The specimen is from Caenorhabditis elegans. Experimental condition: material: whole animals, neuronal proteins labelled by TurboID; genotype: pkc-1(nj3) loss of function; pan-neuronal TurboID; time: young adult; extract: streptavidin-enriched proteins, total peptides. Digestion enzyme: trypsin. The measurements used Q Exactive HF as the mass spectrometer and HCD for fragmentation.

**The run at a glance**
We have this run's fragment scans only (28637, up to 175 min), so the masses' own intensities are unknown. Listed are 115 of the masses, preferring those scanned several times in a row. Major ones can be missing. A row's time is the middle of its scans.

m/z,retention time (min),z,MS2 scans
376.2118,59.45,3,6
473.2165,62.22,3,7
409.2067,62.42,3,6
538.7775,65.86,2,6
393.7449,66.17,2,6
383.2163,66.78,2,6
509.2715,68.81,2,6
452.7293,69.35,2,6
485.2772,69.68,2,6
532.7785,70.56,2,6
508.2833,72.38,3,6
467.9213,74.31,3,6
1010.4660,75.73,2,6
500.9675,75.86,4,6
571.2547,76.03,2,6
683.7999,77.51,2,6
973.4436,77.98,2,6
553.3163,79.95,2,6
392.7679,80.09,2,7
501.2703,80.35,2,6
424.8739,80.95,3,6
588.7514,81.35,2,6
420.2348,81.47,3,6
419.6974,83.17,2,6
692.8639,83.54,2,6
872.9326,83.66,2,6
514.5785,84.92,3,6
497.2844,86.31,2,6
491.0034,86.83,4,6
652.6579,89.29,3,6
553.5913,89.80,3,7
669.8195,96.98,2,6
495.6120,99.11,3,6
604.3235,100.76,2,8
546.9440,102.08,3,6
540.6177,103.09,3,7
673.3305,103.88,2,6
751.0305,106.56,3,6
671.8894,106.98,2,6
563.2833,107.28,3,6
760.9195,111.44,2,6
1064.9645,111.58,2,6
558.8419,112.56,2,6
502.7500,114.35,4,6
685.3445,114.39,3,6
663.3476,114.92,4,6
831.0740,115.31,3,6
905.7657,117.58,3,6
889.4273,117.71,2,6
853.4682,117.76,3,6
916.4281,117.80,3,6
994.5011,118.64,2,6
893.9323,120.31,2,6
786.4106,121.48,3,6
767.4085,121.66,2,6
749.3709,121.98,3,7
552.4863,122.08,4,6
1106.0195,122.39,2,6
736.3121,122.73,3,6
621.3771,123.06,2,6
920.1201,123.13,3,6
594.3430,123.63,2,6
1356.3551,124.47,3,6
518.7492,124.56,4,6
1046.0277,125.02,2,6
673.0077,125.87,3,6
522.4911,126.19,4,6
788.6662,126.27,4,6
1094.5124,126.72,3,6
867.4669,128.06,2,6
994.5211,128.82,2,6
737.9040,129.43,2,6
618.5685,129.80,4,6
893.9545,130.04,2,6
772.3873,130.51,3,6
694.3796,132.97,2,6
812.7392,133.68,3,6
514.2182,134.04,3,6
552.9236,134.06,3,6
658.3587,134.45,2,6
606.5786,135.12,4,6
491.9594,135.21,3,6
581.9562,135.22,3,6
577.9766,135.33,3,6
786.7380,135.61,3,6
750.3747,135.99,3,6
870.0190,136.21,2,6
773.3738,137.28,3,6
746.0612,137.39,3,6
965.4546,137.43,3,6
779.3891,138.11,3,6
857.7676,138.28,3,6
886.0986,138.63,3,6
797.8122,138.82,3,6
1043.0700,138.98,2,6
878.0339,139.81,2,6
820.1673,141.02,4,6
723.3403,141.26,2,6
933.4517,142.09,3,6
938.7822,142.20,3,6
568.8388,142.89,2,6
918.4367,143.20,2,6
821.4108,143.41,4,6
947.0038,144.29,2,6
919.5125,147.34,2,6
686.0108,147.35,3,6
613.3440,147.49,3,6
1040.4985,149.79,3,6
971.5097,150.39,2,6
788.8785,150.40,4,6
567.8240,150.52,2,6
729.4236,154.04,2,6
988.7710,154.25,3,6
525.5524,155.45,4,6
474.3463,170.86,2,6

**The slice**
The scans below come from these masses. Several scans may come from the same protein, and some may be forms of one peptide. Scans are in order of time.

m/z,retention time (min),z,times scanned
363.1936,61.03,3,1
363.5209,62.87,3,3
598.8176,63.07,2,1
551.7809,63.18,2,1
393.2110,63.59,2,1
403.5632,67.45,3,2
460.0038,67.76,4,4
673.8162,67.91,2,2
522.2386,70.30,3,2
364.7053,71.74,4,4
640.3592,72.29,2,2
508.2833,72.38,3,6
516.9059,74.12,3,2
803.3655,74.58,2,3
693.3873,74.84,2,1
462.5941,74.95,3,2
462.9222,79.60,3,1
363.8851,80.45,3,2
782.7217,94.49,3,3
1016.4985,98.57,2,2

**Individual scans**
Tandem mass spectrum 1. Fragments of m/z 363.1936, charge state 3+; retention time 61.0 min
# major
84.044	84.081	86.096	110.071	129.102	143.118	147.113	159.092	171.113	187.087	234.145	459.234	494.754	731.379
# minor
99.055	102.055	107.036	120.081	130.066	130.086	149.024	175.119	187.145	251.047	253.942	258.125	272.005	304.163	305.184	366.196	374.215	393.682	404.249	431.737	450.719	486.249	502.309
Annotated peaks: [(175.119, "y1 +R"), (374.215, "y3 +QA"), (502.309, "y4 +K"), (731.379, "y6 +ND"), (366.196, "y6^2"), (459.234, "y7^2 +W"), (494.754, "y8^2 +A"), (171.113, "b2 +VA"), (450.719, "y7-NH3^2"), (143.118, "a2"), (84.044, "immonium Q-NH3"), (84.081, "immonium K-NH3"), (159.092, "immonium W")]
Leading candidate: VAWNDKQAR - 99%
From: Propionyl-CoA carboxylase alpha chain, mitochondrial (pcca-1, Q19842)

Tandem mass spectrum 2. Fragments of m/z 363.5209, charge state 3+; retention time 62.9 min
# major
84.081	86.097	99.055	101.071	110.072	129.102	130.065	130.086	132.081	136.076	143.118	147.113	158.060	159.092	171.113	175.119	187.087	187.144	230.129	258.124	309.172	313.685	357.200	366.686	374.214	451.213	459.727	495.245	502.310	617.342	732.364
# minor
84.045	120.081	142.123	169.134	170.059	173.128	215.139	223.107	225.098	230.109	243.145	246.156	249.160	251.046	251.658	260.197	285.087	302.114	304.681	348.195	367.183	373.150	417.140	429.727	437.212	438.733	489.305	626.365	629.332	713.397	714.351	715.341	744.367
Compared with scan 1, the neutral mass is about 0.98 Da heavier. Recurring here: scan 1's b2, y1, y3 and y4. Shifted by that mass, divided by the ion's charge: that scan's y6 to 732.364, y6^2 to 366.686, y7^2 to 459.727, y8^2 to 495.245.
Annotated peaks: [(175.119, "y1 +R"), (246.156, "y2 +A"), (374.214, "y3 +Q"), (502.310, "y4 +K"), (251.658, "y4^2"), (617.342, "y5 +D"), (309.172, "y5^2"), (732.364, "y6 +N(+0.98)"), (366.686, "y6^2"), (459.727, "y7^2 +W"), (495.245, "y8^2 +A"), (171.113, "b2 +VA"), (715.341, "b6"), (243.145, "y4-NH3^2"), (714.351, "y6-H2O"), (451.213, "y7-NH3^2"), (143.118, "a2"), (373.150, "internal-AWN(+0.98)"), (417.140, "internal-WN(+0.98)D"), (84.045, "immonium Q-NH3"), (84.081, "immonium K-NH3"), (101.071, "immonium Q"), (159.092, "immonium W")]
Leading candidate: VAWN(+0.98)DKQAR - 99%
From: Propionyl-CoA carboxylase alpha chain, mitochondrial (pcca-1, Q19842)

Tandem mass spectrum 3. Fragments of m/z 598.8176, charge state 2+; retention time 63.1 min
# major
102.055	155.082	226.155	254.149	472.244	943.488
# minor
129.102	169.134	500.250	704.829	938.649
Annotated peaks: [(943.488, "y8"), (472.244, "y8^2"), (155.082, "b2 +PG"), (254.149, "b3 +V"), (129.102, "y1-H2O"), (226.155, "a3"), (102.055, "immonium E")]
Leading candidate: PGVPLDEREGK - 60%; something else - 40%
From: Propionyl-CoA carboxylase alpha chain, mitochondrial (pcca-1, Q19842), if the peptide is right

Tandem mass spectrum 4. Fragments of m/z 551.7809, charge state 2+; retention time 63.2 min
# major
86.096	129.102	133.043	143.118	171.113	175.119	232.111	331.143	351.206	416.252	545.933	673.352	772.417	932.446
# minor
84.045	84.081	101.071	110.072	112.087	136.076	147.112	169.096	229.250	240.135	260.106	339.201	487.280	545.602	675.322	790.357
Annotated peaks: [(147.112, "y1 +K"), (416.252, "y4 +PTA"), (487.280, "y5 +A"), (673.352, "y7 +GE"), (772.417, "y8 +V"), (932.446, "y9 +C(+57.02)"), (171.113, "b2 +AV"), (331.143, "b3 +C(+57.02)"), (129.102, "y1-H2O"), (143.118, "a2"), (169.096, "internal-AP"), (232.111, "internal-VC(+57.02)-CO"), (260.106, "internal-VC(+57.02)"), (84.045, "immonium E-H2O"), (84.081, "immonium K-NH3"), (133.043, "immonium C(cam)")]
Leading candidate: AVC(+57.02)VGEAPTAK - 99%
From: Propionyl-CoA carboxylase alpha chain, mitochondrial (pcca-1, Q19842)

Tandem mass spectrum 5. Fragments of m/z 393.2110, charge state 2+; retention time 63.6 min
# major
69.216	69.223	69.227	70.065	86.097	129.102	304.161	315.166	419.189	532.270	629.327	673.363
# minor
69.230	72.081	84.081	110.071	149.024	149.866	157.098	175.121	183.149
Annotated peaks: [(175.121, "y1 +R"), (304.161, "y2 +E"), (419.189, "y3 +D"), (532.270, "y4 +L"), (629.327, "y5 +P"), (315.166, "y5^2"), (157.098, "b2 +GV"), (129.102, "a2"), (70.065, "immonium P"), (72.081, "immonium V"), (86.097, "immonium L/I")]
Leading candidate: GVPLDER - 99%
From: Propionyl-CoA carboxylase alpha chain, mitochondrial (pcca-1, Q19842)

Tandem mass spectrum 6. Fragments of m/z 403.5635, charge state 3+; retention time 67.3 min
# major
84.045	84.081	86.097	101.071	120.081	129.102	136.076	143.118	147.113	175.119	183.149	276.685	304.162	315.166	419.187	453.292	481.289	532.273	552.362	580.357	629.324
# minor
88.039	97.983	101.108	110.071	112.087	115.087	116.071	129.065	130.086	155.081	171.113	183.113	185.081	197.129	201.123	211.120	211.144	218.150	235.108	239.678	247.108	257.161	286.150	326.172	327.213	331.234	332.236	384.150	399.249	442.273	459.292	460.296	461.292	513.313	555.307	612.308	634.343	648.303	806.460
Against scan 5, the neutral mass is about 423.26 Da heavier. Shared peaks include that scan's y1, y2, y3, y4, y5 and y5^2. Moved by the same mass: that scan's b2 to 580.357 (b6 here).
Annotated peaks: [(175.119, "y1 +R"), (304.162, "y2 +E"), (419.187, "y3 +D"), (532.273, "y4 +L"), (629.324, "y5 +P"), (315.166, "y5^2"), (555.307, "y10^2"), (171.113, "b2 +VA"), (327.213, "b3 +R"), (481.289, "b5 +PG"), (580.357, "b6 +V"), (286.150, "y2-H2O"), (143.118, "a2"), (453.292, "a5"), (552.362, "a6"), (155.081, "internal-PG"), (183.149, "internal-PL-CO"), (197.129, "internal-VP"), (211.144, "internal-PL"), (326.172, "internal-PLD"), (84.045, "immonium E-H2O"), (86.097, "immonium L/I"), (88.039, "immonium D"), (112.087, "immonium R-NH3")]
Leading candidate: VARPGVPLDER - 99%
From: Propionyl-CoA carboxylase alpha chain, mitochondrial (pcca-1, Q19842)

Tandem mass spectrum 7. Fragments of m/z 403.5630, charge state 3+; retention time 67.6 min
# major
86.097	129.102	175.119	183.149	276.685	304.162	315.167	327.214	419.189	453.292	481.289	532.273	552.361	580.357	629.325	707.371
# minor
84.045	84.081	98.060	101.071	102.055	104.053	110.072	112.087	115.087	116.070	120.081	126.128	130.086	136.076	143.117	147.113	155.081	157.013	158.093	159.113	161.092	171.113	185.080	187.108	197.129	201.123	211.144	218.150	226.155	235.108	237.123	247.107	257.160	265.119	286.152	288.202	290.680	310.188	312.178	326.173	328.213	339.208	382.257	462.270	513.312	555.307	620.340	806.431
Same precursor as scan 6 and at about the same time. Shared peaks include that scan's b6, y1, y2, y3, y4, y5, y5^2 and y10^2.
Annotated peaks: [(175.119, "y1 +R"), (304.162, "y2 +E"), (419.189, "y3 +D"), (532.273, "y4 +L"), (629.325, "y5 +P"), (315.167, "y5^2"), (555.307, "y10^2"), (171.113, "b2 +VA"), (327.214, "b3 +R"), (481.289, "b5 +PG"), (580.357, "b6 +V"), (290.680, "b6^2"), (339.208, "b7^2 +P"), (158.093, "y1-NH3"), (286.152, "y2-H2O"), (310.188, "b3-NH3"), (143.117, "a2"), (453.292, "a5"), (552.361, "a6"), (155.081, "internal-PG"), (183.149, "internal-PL-CO"), (197.129, "internal-VP"), (211.144, "internal-PL"), (326.173, "internal-PLD"), (84.045, "immonium E-H2O"), (86.097, "immonium L/I"), (102.055, "immonium E"), (112.087, "immonium R-NH3")]
Leading candidate: VARPGVPLDER - 99%
From: Propionyl-CoA carboxylase alpha chain, mitochondrial (pcca-1, Q19842)

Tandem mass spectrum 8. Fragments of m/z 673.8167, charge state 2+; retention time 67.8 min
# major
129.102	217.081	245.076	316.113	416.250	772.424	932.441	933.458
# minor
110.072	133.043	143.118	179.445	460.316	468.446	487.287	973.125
Against scan 4, this peptide measures about 244.07 Da heavier. The peaks in common include that scan's y4, y5, y8 and y9.
Annotated peaks: [(416.250, "y4"), (487.287, "y5 +A"), (772.424, "y8 +VGE"), (932.441, "y9 +C(+57.02)"), (245.076, "b2 +DE"), (316.113, "b3 +A"), (129.102, "y1-H2O"), (217.081, "a2"), (133.043, "immonium C(cam)")]
Leading candidate: DEAVC(+57.02)VGEAPTAK - 99%
From: Propionyl-CoA carboxylase alpha chain, mitochondrial (pcca-1, Q19842)

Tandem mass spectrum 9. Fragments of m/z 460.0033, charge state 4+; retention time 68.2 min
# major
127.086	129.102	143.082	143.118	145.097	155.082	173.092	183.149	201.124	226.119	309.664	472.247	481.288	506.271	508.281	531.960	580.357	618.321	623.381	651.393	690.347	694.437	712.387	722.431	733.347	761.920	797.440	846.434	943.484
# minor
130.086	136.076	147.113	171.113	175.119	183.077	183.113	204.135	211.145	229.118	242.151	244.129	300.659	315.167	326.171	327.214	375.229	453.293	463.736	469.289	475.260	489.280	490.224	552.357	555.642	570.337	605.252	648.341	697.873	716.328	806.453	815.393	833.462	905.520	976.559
Annotated peaks: [(147.113, "y1 +K"), (204.135, "y2 +G"), (489.280, "y4 +RE"), (618.321, "y5 +E"), (309.664, "y5^2"), (733.347, "y6 +D"), (846.434, "y7 +L"), (943.484, "y8 +P"), (472.247, "y8^2"), (712.387, "y13^2"), (475.260, "y13^3"), (761.920, "y14^2 +V"), (508.281, "y14^3"), (797.440, "y15^2 +A"), (531.960, "y15^3"), (555.642, "y16^3 +A"), (173.092, "b2 +AT"), (244.129, "b3 +A"), (315.167, "b4 +A"), (129.102, "y1-H2O"), (130.086, "y1-NH3"), (300.659, "y5-H2O^2"), (716.328, "y6-NH3"), (463.736, "y8-NH3^2"), (155.082, "b2-H2O"), (226.119, "b3-H2O"), (145.097, "a2"), (143.082, "internal-AA"), (143.118, "internal-AV-CO"), (171.113, "internal-AV"), (183.149, "internal-PL-CO"), (201.124, "internal-LD-CO"), (211.145, "internal-PL"), (229.118, "internal-LD"), (242.151, "internal-AAV"), (326.171, "internal-PLD"), (327.214, "internal-VAR")]
Leading candidate: ATAAVARPGVPLDEREGK - 99%
From: Propionyl-CoA carboxylase alpha chain, mitochondrial (pcca-1, Q19842)

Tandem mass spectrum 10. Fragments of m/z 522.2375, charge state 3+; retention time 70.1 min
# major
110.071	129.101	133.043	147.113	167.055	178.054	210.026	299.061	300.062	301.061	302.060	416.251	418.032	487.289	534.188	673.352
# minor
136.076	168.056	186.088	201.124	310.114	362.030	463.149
Compared with scan 8, this peptide measures about 218.07 Da heavier. Shared peaks include scan 8's y4 and y5. Shifted by that mass: that scan's b2 to 463.149 (b4 here), b3 to 534.188 (b5 here).
Annotated peaks: [(147.113, "y1 +K"), (416.251, "y4 +PTA"), (487.289, "y5 +A"), (673.352, "y7 +GE"), (463.149, "b4"), (534.188, "b5 +A"), (129.101, "y1-H2O"), (201.124, "y2-NH3"), (133.043, "immonium C(cam)")]
Leading candidate: M(+15.99)ADEAVC(+57.02)VGEAPTAK - 90%
From: Propionyl-CoA carboxylase alpha chain, mitochondrial (pcca-1, Q19842)

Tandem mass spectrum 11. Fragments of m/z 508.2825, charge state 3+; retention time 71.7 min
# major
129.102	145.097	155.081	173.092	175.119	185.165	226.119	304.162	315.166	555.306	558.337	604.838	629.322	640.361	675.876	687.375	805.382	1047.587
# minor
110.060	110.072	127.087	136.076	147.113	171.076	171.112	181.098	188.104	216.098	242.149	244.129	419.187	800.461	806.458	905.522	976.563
Relative to scan 6, this peptide measures about 314.16 Da heavier. Shared peaks include scan 6's y1, y2, y3, y5 and y10^2.
Annotated peaks: [(175.119, "y1 +R"), (304.162, "y2 +E"), (419.187, "y3 +D"), (629.322, "y5 +PL"), (555.306, "y10^2"), (604.838, "y11^2 +V"), (640.361, "y12^2 +A"), (675.876, "y13^2 +A"), (173.092, "b2 +AT"), (244.129, "b3 +A"), (315.166, "b4 +A"), (155.081, "b2-H2O"), (226.119, "b3-H2O"), (145.097, "a2"), (171.112, "internal-AV"), (242.149, "internal-AAV")]
Leading candidate: ATAAVARPGVPLDER - 99%
From: Propionyl-CoA carboxylase alpha chain, mitochondrial (pcca-1, Q19842)

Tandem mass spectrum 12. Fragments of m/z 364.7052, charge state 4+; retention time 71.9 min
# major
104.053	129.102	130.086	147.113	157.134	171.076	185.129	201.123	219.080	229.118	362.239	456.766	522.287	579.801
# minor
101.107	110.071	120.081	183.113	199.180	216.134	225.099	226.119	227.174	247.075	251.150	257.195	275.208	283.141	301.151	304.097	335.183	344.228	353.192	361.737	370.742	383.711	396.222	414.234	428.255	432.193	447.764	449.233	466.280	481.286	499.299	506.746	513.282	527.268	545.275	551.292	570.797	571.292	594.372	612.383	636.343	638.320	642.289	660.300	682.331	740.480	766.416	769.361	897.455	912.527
Annotated peaks: [(147.113, "y1 +K"), (275.208, "y2 +K"), (362.239, "y3 +S"), (499.299, "y4 +H"), (612.383, "y5 +I"), (740.480, "y6 +K"), (370.742, "y6^2"), (428.255, "y7^2 +D"), (912.527, "y8 +G"), (456.766, "y8^2"), (522.287, "y9^2 +M"), (579.801, "y10^2 +D"), (636.343, "y11^2 +L"), (185.129, "b2 +AI"), (129.102, "y1-H2O"), (130.086, "y1-NH3"), (257.195, "y2-H2O"), (344.228, "y3-H2O"), (481.286, "y4-H2O"), (594.372, "y5-H2O"), (361.737, "y6-H2O^2"), (447.764, "y8-H2O^2"), (513.282, "y9-H2O^2"), (570.797, "y10-H2O^2"), (571.292, "y10-NH3^2"), (157.134, "a2"), (199.180, "internal-IL-CO"), (201.123, "internal-LD-CO"), (216.134, "internal-SK"), (219.080, "internal-DM-CO"), (225.099, "internal-HS"), (227.174, "internal-IL"), (229.118, "internal-LD"), (247.075, "internal-DM"), (251.150, "internal-IH"), (301.151, "internal-GDK"), (304.097, "internal-DMG"), (335.183, "internal-HSK-H2O"), (353.192, "internal-HSK"), (414.234, "internal-GDKI"), (432.193, "internal-MGDK"), (466.280, "internal-KIHS"), (101.107, "immonium K"), (104.053, "immonium M"), (110.071, "immonium H")]
Leading candidate: AILDMGDKIHSKK - 99%
From: Propionyl-CoA carboxylase alpha chain, mitochondrial (pcca-1, Q19842)

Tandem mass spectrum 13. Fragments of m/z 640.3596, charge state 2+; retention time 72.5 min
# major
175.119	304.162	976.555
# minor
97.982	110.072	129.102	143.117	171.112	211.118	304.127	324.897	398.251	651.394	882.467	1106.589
Relative to scan 6, this peptide measures about 71.04 Da heavier. The peaks in common include scan 6's y1 and y2. Moved by the same mass: that scan's b3 to 398.251 (b4 here), b6 to 651.394 (b7 here).
Annotated peaks: [(175.119, "y1 +R"), (304.162, "y2 +E"), (882.467, "y8"), (171.112, "b2 +AV"), (398.251, "b4 +AR"), (651.394, "b7 +PGV"), (976.555, "b10 +PLD"), (143.117, "a2")]
Leading candidate: AVARPGVPLDER - 90%
From: Propionyl-CoA carboxylase alpha chain, mitochondrial (pcca-1, Q19842)

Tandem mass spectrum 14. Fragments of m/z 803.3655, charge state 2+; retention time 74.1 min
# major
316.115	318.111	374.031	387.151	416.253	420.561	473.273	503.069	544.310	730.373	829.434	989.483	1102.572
Annotated peaks: none made
Leading candidate: unknown

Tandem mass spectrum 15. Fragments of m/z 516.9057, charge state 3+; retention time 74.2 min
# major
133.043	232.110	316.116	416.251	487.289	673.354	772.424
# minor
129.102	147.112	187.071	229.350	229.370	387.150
Against scan 10, the neutral mass is about 16.00 Da lighter. Shared peaks include scan 10's y1, y4, y5 and y7.
Annotated peaks: [(147.112, "y1 +K"), (416.251, "y4 +PTA"), (487.289, "y5 +A"), (673.354, "y7 +GE"), (772.424, "y8 +V"), (129.102, "y1-H2O"), (187.071, "internal-AD"), (316.116, "internal-ADE"), (387.150, "internal-ADEA"), (133.043, "immonium C(cam)")]
Leading candidate: MADEAVC(+57.02)VGEAPTAK - 90%
From: Propionyl-CoA carboxylase alpha chain, mitochondrial (pcca-1, Q19842)

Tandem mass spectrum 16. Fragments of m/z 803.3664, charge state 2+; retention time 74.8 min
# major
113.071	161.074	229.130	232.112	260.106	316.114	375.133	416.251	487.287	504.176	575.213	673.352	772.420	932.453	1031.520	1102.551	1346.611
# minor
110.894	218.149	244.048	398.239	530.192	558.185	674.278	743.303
Compared with scan 15, the neutral mass is about 57.02 Da heavier. Shared peaks include scan 15's y4, y5, y7 and y8.
Annotated peaks: [(218.149, "y2 +AK"), (416.251, "y4 +PT"), (487.287, "y5 +A"), (673.352, "y7 +GE"), (772.420, "y8 +V"), (932.453, "y9 +C(+57.02)"), (1031.520, "y10 +V"), (1102.551, "y11 +A"), (260.106, "b2 +(+57.02)-MA"), (375.133, "b3 +D"), (504.176, "b4 +E"), (575.213, "b5 +A"), (674.278, "b6 +V"), (398.239, "y4-H2O"), (161.074, "a1"), (232.112, "a2"), (316.114, "internal-ADE")]
Leading candidate: (+57.02)-MADEAVC(+57.02)VGEAPTAK - 70%; something else - 30%
From: Propionyl-CoA carboxylase alpha chain, mitochondrial (pcca-1, Q19842), if the peptide is right

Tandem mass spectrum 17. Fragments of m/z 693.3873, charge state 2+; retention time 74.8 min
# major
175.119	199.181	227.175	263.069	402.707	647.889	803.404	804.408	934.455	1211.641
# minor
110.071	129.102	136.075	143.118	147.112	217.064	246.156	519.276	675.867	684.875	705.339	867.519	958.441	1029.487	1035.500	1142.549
Annotated peaks: [(175.119, "y1 +R"), (519.276, "y4 +IAC(+57.02)"), (705.339, "y6 +GE"), (227.175, "b2 +IL"), (867.519, "b8"), (1211.641, "b11 +IAC(+57.02)"), (958.441, "y8-NH3"), (1029.487, "y9-NH3"), (199.181, "a2"), (684.875, "precursor-NH3^2")]
Leading candidate: ILIANRGEIAC(+57.02)R - 90%
From: Propionyl-CoA carboxylase alpha chain, mitochondrial (pcca-1, Q19842)

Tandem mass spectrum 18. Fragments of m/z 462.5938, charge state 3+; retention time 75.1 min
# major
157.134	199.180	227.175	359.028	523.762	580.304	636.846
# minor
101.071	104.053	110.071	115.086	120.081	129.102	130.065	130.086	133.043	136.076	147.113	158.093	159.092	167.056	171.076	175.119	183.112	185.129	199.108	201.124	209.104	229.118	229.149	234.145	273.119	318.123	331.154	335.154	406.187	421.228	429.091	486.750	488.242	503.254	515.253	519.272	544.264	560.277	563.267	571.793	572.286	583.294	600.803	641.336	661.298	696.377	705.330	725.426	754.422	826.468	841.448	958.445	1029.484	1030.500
The same neutral mass as scan 17, at another charge and at about the same time. Recurring here: scan 17's b2, y1, y4 and y6.
Annotated peaks: [(175.119, "y1 +R"), (335.154, "y2 +C(+57.02)"), (406.187, "y3 +A"), (519.272, "y4 +I"), (705.330, "y6 +GE"), (488.242, "y8^2 +NR"), (523.762, "y9^2 +A"), (580.304, "y10^2 +I"), (636.846, "y11^2 +L"), (227.175, "b2 +IL"), (158.093, "y1-NH3"), (318.123, "y2-NH3"), (958.445, "y8-NH3"), (1029.484, "y9-NH3"), (515.253, "y9-NH3^2"), (571.793, "y10-NH3^2"), (199.180, "a2"), (157.134, "internal-IA-CO"), (185.129, "internal-IA"), (133.043, "immonium C(cam)")]
Leading candidate: ILIANRGEIAC(+57.02)R - 99%
From: Propionyl-CoA carboxylase alpha chain, mitochondrial (pcca-1, Q19842)

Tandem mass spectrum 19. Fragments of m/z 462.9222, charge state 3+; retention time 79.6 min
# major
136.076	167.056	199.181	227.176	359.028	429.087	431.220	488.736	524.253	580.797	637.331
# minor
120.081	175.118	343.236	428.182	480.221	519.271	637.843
Compared with scan 17, this peptide measures about 0.98 Da heavier. Recurring here: scan 17's b2, y1 and y4.
Annotated peaks: [(175.118, "y1 +R"), (519.271, "y4 +IAC(+57.02)"), (431.220, "y7^2 +RGE"), (488.736, "y8^2 +N(+0.98)"), (524.253, "y9^2 +A"), (580.797, "y10^2 +I"), (637.331, "y11^2 +L"), (227.176, "b2 +IL"), (480.221, "y8-NH3^2"), (199.181, "a2")]
Leading candidate: ILIAN(+0.98)RGEIAC(+57.02)R - 98%
From: Propionyl-CoA carboxylase alpha chain, mitochondrial (pcca-1, Q19842)

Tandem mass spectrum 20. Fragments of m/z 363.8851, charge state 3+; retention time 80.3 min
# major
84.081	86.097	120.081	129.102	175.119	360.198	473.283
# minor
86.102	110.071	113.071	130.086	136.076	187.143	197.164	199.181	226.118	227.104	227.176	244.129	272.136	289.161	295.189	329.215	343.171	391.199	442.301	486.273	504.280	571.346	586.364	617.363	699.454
Annotated peaks: [(175.119, "y1 +R"), (289.161, "y2 +N"), (360.198, "y3 +A"), (473.283, "y4 +I"), (586.364, "y5 +L"), (699.454, "y6 +I"), (391.199, "b3 +FDK"), (504.280, "b4 +I"), (617.363, "b5 +L"), (272.136, "y2-NH3"), (343.171, "y3-NH3"), (486.273, "b4-H2O"), (244.129, "b4-NH3^2"), (199.181, "internal-IL-CO"), (227.176, "internal-IL"), (84.081, "immonium K-NH3"), (86.097, "immonium L/I"), (120.081, "immonium F")]
Leading candidate: FDKILIANR - 99%
From: Propionyl-CoA carboxylase alpha chain, mitochondrial (pcca-1, Q19842)

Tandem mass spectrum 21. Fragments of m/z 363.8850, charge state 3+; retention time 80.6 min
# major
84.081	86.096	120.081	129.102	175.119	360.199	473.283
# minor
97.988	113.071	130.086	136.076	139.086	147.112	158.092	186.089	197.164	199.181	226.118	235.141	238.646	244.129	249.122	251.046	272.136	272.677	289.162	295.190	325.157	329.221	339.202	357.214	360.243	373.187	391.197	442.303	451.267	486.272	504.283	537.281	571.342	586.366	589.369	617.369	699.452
Same precursor as scan 20 and at about the same time. Recurring here: that scan's b4, b5, y1, y2, y3, y4, y5 and y6.
Annotated peaks: [(175.119, "y1 +R"), (289.162, "y2 +N"), (360.199, "y3 +A"), (473.283, "y4 +I"), (586.366, "y5 +L"), (699.452, "y6 +I"), (391.197, "b3 +FDK"), (504.283, "b4 +I"), (617.369, "b5 +L"), (158.092, "y1-NH3"), (272.136, "y2-NH3"), (373.187, "b3-H2O"), (486.272, "b4-H2O"), (244.129, "b4-NH3^2"), (357.214, "b6-NH3^2"), (589.369, "a5"), (186.089, "internal-AN"), (84.081, "immonium K-NH3"), (86.096, "immonium L/I"), (120.081, "immonium F")]
Leading candidate: FDKILIANR - 99%
From: Propionyl-CoA carboxylase alpha chain, mitochondrial (pcca-1, Q19842)

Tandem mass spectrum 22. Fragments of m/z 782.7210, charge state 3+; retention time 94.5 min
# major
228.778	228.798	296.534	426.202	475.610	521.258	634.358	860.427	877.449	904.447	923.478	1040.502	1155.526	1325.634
Annotated peaks: [(634.358, "y5"), (877.449, "y7 +NE"), (1040.502, "y8 +Y"), (1155.526, "y9 +D"), (1325.634, "y11 +GI"), (426.202, "b4-H2O"), (904.447, "b8-H2O")]
Leading candidate: EGKEIYTTVGIDYNEPKFDK - 90%
From: Propionyl-CoA carboxylase alpha chain, mitochondrial (pcca-1, Q19842)

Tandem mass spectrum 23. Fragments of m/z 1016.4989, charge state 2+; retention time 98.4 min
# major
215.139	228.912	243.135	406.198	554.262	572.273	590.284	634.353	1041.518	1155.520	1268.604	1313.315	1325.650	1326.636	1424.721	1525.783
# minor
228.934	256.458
Relative to scan 22, the neutral mass is about 314.16 Da lighter. Shared peaks include scan 22's y5, y9 and y11.
Annotated peaks: [(634.353, "y5"), (1155.520, "y9"), (1268.604, "y10 +I"), (1325.650, "y11 +G"), (1424.721, "y12 +V"), (1525.783, "y13 +T"), (243.135, "b2 +EI"), (406.198, "b3 +Y"), (590.284, "b5-H2O"), (215.139, "a2")]
Leading candidate: EIYTTVGIDYNEPKFDK - 99%
From: Propionyl-CoA carboxylase alpha chain, mitochondrial (pcca-1, Q19842)

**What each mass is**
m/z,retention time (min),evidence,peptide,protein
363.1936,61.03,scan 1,VAWNDKQAR,pcca-1
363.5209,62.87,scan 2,VAWN(+0.98)DKQAR,pcca-1
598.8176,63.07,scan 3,PGVPLDEREGK (uncertain),"pcca-1, if the peptide is right"
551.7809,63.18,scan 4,AVC(+57.02)VGEAPTAK,pcca-1
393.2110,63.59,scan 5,GVPLDER,pcca-1
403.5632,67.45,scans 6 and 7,VARPGVPLDER,pcca-1
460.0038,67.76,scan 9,ATAAVARPGVPLDEREGK,pcca-1
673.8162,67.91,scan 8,DEAVC(+57.02)VGEAPTAK,pcca-1
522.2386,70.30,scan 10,M(+15.99)ADEAVC(+57.02)VGEAPTAK,pcca-1
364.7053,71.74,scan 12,AILDMGDKIHSKK,pcca-1
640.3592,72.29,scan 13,AVARPGVPLDER,pcca-1
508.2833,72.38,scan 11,ATAAVARPGVPLDER,pcca-1
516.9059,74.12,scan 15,MADEAVC(+57.02)VGEAPTAK,pcca-1
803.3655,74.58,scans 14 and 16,(+57.02)-MADEAVC(+57.02)VGEAPTAK (uncertain),"pcca-1, if the peptide is right"
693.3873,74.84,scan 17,ILIANRGEIAC(+57.02)R,pcca-1
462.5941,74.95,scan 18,ILIANRGEIAC(+57.02)R,pcca-1
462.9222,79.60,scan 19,ILIAN(+0.98)RGEIAC(+57.02)R,pcca-1
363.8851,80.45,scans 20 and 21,FDKILIANR,pcca-1
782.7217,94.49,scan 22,EGKEIYTTVGIDYNEPKFDK,pcca-1
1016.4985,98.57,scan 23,EIYTTVGIDYNEPKFDK,pcca-1

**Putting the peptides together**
- Scans 1, 2, 4, 5, 6, 7, 8, 9, 10, 11, 12, 13, 15, 17, 18, 19, 20, 21, 22 and 23: 14 peptides of Propionyl-CoA carboxylase alpha chain, mitochondrial (pcca-1, Q19842). These scans cover residues 17-63, 91-105, 156-168 and 217-225 of its 724 residues. Scans 3 and 16 may belong here too.